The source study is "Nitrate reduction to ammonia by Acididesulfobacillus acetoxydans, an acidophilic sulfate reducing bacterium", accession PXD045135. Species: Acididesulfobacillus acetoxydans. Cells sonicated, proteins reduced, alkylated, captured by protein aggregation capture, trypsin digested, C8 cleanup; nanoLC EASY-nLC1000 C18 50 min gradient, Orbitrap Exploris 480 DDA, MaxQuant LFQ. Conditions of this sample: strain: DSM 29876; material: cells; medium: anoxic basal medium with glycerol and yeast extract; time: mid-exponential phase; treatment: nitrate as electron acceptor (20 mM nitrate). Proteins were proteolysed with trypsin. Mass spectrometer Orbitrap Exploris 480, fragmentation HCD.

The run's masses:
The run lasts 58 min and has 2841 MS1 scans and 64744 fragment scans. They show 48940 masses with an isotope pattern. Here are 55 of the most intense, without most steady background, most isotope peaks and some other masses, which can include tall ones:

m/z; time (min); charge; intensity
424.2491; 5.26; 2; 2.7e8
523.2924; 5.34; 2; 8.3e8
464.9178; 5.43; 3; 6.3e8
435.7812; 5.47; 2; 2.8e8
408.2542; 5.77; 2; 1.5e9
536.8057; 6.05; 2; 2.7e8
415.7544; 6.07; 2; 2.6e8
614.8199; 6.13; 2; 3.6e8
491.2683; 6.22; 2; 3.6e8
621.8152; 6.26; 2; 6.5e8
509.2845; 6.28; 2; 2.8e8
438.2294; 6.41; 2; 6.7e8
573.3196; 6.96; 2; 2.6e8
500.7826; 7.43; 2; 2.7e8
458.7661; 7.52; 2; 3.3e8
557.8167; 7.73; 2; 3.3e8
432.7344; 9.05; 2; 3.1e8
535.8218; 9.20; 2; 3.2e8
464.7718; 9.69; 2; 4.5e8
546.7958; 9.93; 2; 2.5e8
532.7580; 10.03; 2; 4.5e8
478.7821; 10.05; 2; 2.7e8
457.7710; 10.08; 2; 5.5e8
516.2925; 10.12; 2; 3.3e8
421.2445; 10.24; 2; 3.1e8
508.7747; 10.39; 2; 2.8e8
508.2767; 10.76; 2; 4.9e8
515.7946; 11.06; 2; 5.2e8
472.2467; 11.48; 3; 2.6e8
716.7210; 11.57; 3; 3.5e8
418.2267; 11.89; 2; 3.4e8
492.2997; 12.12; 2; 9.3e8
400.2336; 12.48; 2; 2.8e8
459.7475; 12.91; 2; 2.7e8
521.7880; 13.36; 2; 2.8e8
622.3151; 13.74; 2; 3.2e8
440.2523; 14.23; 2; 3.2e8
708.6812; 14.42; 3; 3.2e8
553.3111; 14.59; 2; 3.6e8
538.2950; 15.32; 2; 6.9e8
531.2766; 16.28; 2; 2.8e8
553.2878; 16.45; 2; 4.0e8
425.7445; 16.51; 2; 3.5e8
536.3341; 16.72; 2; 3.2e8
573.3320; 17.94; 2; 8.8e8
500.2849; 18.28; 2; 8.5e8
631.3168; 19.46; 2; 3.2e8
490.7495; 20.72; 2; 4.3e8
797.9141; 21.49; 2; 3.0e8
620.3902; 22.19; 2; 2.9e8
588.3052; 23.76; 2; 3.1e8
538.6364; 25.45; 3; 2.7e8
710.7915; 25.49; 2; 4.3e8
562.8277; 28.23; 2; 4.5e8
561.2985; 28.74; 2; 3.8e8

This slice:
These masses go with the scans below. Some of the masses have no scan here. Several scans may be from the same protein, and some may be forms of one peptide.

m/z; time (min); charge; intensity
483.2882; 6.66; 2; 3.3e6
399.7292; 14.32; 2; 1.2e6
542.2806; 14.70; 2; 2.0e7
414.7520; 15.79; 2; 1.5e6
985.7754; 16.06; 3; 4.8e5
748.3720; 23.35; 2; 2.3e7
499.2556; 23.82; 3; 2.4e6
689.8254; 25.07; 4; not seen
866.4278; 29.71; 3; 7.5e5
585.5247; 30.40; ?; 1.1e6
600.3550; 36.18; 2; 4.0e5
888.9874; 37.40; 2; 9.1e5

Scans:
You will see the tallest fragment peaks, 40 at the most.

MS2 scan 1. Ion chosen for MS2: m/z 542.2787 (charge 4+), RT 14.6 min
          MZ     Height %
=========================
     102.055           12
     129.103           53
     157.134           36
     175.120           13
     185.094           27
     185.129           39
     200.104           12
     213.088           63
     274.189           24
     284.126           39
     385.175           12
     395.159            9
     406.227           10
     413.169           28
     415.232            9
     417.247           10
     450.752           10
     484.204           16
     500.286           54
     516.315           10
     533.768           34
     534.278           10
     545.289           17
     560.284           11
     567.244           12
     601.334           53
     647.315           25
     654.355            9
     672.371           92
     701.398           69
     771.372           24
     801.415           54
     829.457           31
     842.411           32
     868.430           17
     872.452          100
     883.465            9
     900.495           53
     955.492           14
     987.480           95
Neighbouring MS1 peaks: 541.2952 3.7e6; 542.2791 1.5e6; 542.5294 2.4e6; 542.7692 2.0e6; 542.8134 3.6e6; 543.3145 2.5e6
Peptide candidates:
- FRLEKGSAAELTSESGQNGGK: 60%
Source protein: 4Fe-4S ferredoxin, iron-sulphur binding, conserved site (DEACI_1303, A0A8S0X498), if the peptide is right
Ions assigned:
imm. E: 102.06
y1-H2O: 129.10
b10²⁺: 545.29
y6: 560.28
y7: 647.32
b7-NH3: 801.42
b8-NH3: 872.45
Probably co-isolated: ALAQGQVELR, charge 2, m/z 542.81; its peaks: y1 175.12, b2 185.13, y3 417.25, y4 516.32, y6 701.40, y7 829.46, y8 900.50

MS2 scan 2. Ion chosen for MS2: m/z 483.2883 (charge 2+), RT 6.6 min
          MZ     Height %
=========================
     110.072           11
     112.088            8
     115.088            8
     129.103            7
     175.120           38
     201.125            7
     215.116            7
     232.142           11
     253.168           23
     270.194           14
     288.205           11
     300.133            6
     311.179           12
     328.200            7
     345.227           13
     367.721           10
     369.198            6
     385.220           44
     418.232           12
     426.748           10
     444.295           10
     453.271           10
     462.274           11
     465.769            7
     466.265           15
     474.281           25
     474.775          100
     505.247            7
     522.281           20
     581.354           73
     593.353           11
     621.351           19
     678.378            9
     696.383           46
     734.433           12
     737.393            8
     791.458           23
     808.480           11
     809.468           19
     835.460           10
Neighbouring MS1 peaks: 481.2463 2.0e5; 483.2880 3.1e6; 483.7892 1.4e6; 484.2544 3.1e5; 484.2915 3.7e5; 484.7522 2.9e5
Peptide candidates:
- IRDHVLGR: 99%
Source protein: 4Fe-4S ferredoxin, iron-sulphur binding, conserved site (DEACI_1303, A0A8S0X498)
Ions assigned:
imm. H: 110.07
imm. R-NH3: 112.09
y1: 175.12
y2-NH3: 215.12
y2: 232.14
b2-NH3: 253.17
b2: 270.19
b5²⁺: 311.18
y3-NH3: 328.20
y3: 345.23
b6²⁺: 367.72
b3: 385.22
y7-NH3²⁺: 418.23
y7²⁺: 426.75
y4: 444.30
prec-H2O²⁺: 474.28
prec-NH3²⁺: 474.78
b4: 522.28
y5: 581.35
a5: 593.35
b5: 621.35
y6-H2O: 678.38
y6: 696.38
b6: 734.43
b7: 791.46
y7-NH3: 835.46

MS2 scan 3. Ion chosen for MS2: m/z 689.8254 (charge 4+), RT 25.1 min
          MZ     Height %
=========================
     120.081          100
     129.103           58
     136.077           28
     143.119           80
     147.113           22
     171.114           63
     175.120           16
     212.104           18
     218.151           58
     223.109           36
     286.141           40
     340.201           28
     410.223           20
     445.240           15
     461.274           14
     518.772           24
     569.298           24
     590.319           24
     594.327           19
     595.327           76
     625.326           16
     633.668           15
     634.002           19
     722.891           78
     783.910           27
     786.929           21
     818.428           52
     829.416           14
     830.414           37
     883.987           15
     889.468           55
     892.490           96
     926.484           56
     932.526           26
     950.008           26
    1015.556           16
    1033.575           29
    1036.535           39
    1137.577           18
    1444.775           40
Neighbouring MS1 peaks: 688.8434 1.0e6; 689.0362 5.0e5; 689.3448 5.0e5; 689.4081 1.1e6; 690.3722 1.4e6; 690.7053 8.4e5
Peptide candidates: no confident match

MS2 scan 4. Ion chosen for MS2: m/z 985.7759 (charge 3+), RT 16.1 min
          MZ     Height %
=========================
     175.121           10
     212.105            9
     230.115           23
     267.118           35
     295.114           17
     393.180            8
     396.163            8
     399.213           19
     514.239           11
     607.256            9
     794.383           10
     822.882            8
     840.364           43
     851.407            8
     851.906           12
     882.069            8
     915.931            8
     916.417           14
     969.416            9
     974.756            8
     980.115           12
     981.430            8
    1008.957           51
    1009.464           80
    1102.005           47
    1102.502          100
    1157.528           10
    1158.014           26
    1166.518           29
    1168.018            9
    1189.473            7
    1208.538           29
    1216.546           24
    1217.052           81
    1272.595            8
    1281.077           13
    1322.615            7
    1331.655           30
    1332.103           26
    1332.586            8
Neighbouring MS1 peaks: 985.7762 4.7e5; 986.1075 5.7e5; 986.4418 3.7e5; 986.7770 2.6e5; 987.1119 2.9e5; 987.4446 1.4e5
Peptide candidates:
- MYTQTQWGEEGGPGPKPAAEPGGDDSHR: 99%
Source protein: 4Fe-4S ferredoxin, iron-sulphur binding, conserved site (DEACI_1303, A0A8S0X498)
Ions assigned:
y1: 175.12
int GGP: 212.11
int TQ: 230.12
a2: 267.12
b2: 295.11
int YTQ: 393.18
b3: 396.16
y3: 399.21
y4: 514.24
b5-H2O: 607.26
y16²⁺: 794.38
y17²⁺: 822.88
y8: 840.36
y18²⁺: 851.41
y18²⁺+i: 851.91
y19²⁺: 915.93
y9: 969.42
prec-NH3³⁺: 980.12
y21²⁺: 1008.96
y21²⁺+i: 1009.46
y22²⁺: 1102.01
y22²⁺+i: 1102.50
y23-NH3²⁺: 1157.53
y12: 1208.54
y24²⁺: 1216.55
y26-NH3²⁺: 1322.62

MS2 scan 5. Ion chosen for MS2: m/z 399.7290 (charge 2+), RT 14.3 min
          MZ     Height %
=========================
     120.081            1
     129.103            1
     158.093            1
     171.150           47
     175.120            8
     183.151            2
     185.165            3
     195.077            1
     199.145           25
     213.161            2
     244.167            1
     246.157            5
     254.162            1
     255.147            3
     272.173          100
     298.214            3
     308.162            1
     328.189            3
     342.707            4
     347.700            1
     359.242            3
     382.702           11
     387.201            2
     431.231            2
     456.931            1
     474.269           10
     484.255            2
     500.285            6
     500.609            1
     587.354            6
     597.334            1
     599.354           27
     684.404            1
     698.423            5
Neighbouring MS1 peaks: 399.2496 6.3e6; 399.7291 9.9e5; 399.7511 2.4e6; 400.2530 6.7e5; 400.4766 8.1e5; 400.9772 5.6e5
Peptide candidates:
- NPIDLAR: 90%
Source protein: SAM-dependent methyltransferase (DEACI_0241, A0A8S0W9W5)
Ions assigned:
y1-NH3: 158.09
y1: 175.12
b2-NH3: 195.08
y2: 246.16
b3-NH3: 308.16
y6²⁺: 342.71
y3: 359.24
y4: 474.27
y5: 587.35
y6: 684.40
Probably co-isolated: VVVLDPR, charge 2, m/z 399.25; its peaks: b2 199.15, y2 272.17, b3 298.21, y3 387.20, y4 500.29, y5 599.35, y6 698.42

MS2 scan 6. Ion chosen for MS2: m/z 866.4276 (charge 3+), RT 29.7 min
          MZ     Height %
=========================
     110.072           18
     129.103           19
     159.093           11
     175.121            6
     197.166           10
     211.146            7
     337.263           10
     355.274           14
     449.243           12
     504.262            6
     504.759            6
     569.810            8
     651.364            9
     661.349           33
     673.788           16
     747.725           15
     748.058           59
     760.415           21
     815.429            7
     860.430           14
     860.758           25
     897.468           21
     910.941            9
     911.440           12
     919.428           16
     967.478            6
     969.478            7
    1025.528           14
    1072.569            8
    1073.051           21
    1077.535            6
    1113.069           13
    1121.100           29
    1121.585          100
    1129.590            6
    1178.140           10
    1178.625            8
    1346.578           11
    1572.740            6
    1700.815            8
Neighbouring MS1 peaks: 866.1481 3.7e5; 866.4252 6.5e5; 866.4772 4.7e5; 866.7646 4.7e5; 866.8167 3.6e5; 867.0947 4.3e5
Peptide candidates:
- EGWAETNRDTGEILQHVGAFGGPR: 90%
Source protein: SAM-dependent methyltransferase (DEACI_0241, A0A8S0W9W5)
Ions assigned:
imm. H: 110.07
imm. W: 159.09
y1: 175.12
y9²⁺: 449.24
y10-NH3²⁺: 504.76
y11²⁺: 569.81
y7: 661.35
b12²⁺: 673.79
y8: 760.42
prec-H2O³⁺: 860.43
prec-NH3³⁺: 860.76
y9: 897.47
b16²⁺: 919.43
y10: 1025.53
y20²⁺: 1077.54
y21²⁺: 1113.07
y11-NH3: 1121.59
b12: 1346.58
b14: 1572.74
b15: 1700.82

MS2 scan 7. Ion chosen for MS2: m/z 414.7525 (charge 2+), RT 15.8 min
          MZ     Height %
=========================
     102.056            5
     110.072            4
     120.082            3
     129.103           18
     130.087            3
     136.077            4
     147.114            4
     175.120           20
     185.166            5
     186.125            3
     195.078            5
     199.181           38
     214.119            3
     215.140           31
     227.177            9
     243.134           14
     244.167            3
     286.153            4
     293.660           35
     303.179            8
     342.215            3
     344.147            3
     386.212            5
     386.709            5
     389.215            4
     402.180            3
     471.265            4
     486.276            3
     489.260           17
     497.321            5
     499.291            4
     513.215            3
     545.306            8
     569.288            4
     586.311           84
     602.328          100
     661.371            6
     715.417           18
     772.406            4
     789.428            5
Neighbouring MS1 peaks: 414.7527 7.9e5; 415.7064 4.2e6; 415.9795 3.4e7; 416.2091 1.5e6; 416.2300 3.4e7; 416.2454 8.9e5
Peptide candidates:
- LLGGVVDR: 99%
Source protein: Acyl-CoA N-acyltransferase (DEACI_0218, A0A8S0WDV5)
Ions assigned:
y1: 175.12
a2: 199.18
int GGV: 214.12
b2: 227.18
y3: 389.22
y4-NH3: 471.27
y5: 545.31
y6: 602.33
y7: 715.42

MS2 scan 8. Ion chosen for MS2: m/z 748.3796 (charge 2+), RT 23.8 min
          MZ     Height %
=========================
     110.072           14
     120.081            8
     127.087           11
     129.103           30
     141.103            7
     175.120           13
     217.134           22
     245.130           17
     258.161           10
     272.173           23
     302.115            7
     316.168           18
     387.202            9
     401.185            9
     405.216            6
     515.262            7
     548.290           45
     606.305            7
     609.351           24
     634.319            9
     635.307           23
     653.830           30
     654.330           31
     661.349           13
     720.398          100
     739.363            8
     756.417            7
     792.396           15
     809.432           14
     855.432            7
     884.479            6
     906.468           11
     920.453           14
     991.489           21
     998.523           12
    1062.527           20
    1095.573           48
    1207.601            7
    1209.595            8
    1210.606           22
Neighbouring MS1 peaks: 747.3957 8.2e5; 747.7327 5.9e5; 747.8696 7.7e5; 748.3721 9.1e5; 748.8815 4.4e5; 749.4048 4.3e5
Peptide candidates:
- VWDPGGGAFPSHLR: 99%
Source protein: Acyl-CoA N-acyltransferase (DEACI_0218, A0A8S0WDV5)
Ions assigned:
imm. H: 110.07
imm. F: 120.08
y1: 175.12
a2: 258.16
int AFP: 316.17
b3: 401.19
y11²⁺: 548.29
y5: 609.35
y6: 756.42
y8: 884.48
y10: 998.52
y11: 1095.57
y12: 1210.61

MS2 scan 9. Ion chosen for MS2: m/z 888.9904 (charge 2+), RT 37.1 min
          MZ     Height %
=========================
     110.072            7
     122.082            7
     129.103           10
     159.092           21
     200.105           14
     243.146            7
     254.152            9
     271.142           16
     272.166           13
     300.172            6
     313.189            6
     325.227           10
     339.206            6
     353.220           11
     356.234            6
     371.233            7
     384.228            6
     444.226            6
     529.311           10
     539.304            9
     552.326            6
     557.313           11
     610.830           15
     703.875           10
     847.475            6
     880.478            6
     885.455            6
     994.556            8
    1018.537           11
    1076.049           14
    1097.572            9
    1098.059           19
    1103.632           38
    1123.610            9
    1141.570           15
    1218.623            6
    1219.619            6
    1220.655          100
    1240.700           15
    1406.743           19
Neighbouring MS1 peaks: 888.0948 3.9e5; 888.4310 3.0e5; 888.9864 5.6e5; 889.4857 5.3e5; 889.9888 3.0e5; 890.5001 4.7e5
Peptide candidates:
- LGTVWPEFTNTVLATK: 90%
Source protein: 4Fe-4S ferredoxin, iron-sulphur binding, conserved site (DEACI_1303, A0A8S0X498)
Ions assigned:
y1-H2O: 129.10
imm. W: 159.09
b3-H2O: 254.15
b3: 272.17
b4-H2O: 353.22
b4: 371.23
int GTVW: 444.23
b5-H2O: 539.30
b5: 557.31
y11²⁺: 610.83
y12²⁺: 703.88
y8: 847.48
prec-NH3²⁺: 880.48
y9: 994.56
y10: 1123.61
y11: 1220.66
y12: 1406.74
Probably co-isolated: AGAALMDMEFLQFHPTAIHLAGAPR, charge 3, m/z 889.11; its peaks: b3 200.11, b4 271.14, b5 384.23, y12 1240.70

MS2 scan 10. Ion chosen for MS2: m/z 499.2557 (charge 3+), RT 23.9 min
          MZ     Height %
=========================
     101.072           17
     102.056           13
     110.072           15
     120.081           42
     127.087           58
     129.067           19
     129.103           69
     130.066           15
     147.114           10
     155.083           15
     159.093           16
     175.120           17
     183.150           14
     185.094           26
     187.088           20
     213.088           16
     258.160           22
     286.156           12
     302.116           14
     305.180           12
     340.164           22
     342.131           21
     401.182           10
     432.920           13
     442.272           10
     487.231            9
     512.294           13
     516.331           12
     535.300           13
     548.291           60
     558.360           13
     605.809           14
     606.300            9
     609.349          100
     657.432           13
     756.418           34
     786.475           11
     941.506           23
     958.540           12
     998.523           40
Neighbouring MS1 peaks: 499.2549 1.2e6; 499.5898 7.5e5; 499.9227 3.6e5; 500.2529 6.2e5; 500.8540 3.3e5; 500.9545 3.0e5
Same neutral mass as scan 8, in a different charge state and at about the same time. The peaks in common include that scan's b3, y1, y5, y6, y10 and y11²⁺.
Peptide candidates:
- VWDPGGGAFPSHLR: 99%
Source protein: Acyl-CoA N-acyltransferase (DEACI_0218, A0A8S0WDV5)
Ions assigned:
int GA-CO: 101.07
imm. H: 110.07
imm. F: 120.08
int PG-CO: 127.09
int GA: 129.07
int PG: 155.08
imm. W: 159.09
y1: 175.12
int PS: 185.09
int DP: 213.09
a2: 258.16
b2: 286.16
int WD: 302.12
y5²⁺: 305.18
int PGGGA: 340.16
b3: 401.18
int PGGGAF: 487.23
y4: 512.29
y11²⁺: 548.29
y12²⁺: 605.81
y5: 609.35
y6: 756.42
y9: 941.51
y10: 998.52

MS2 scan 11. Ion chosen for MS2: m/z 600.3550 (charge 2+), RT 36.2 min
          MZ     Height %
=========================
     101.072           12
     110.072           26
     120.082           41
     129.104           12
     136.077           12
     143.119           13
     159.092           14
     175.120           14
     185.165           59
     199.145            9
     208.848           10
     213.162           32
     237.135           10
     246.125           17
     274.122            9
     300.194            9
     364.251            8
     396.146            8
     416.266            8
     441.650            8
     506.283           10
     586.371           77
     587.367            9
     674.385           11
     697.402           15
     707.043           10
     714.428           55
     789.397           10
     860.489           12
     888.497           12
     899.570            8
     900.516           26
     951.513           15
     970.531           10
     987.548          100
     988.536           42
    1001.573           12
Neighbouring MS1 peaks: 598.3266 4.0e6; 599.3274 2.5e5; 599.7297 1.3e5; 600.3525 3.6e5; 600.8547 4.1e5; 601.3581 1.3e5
Peptide candidates:
- VLSWQGLLAGR: 99%
Source protein: Acyl-CoA N-acyltransferase (DEACI_0218, A0A8S0WDV5)
Ions assigned:
imm. Q: 101.07
imm. W: 159.09
y1: 175.12
a2: 185.17
b2: 213.16
int SW-CO: 246.13
int SW: 274.12
b3: 300.19
y4: 416.27
y6: 586.37
y7-NH3: 697.40
y7: 714.43
y8: 900.52
y9-NH3: 970.53
y9: 987.55

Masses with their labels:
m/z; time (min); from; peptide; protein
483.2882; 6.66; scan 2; IRDHVLGR; 4Fe-4S ferredoxin, iron-sulphur binding, conserved site (A0A8S0X498)
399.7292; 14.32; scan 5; NPIDLAR; SAM-dependent methyltransferase (A0A8S0W9W5)
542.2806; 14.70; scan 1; FRLEKGSAAELTSESGQNGGK (uncertain); 4Fe-4S ferredoxin, iron-sulphur binding, conserved site (A0A8S0X498), if the peptide is right
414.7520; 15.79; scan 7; LLGGVVDR; Acyl-CoA N-acyltransferase (A0A8S0WDV5)
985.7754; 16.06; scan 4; MYTQTQWGEEGGPGPKPAAEPGGDDSHR; 4Fe-4S ferredoxin, iron-sulphur binding, conserved site (A0A8S0X498)
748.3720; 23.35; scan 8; VWDPGGGAFPSHLR; Acyl-CoA N-acyltransferase (A0A8S0WDV5)
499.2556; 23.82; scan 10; VWDPGGGAFPSHLR; Acyl-CoA N-acyltransferase (A0A8S0WDV5)
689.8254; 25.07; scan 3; no label; -
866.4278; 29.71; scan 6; EGWAETNRDTGEILQHVGAFGGPR; SAM-dependent methyltransferase (A0A8S0W9W5)
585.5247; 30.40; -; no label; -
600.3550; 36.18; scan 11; VLSWQGLLAGR; Acyl-CoA N-acyltransferase (A0A8S0WDV5)
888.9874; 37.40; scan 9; LGTVWPEFTNTVLATK; 4Fe-4S ferredoxin, iron-sulphur binding, conserved site (A0A8S0X498)

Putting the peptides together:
- Scans 2, 4 and 9: 3 peptides of 4Fe-4S ferredoxin, iron-sulphur binding, conserved site (DEACI_1303, A0A8S0X498). These scans cover residues 1-28, 128-135 and 142-157 of its 472 residues. Scan 1 may belong here too.
- Scans 5 and 6: 2 peptides of SAM-dependent methyltransferase (DEACI_0241, A0A8S0W9W5). These scans cover residues 82-88 and 170-193 of its 266 residues.
- Scans 7, 8, 10 and 11: 3 peptides of Acyl-CoA N-acyltransferase (DEACI_0218, A0A8S0WDV5). These scans cover residues 148-158, 164-171 and 375-388 of its 429 residues.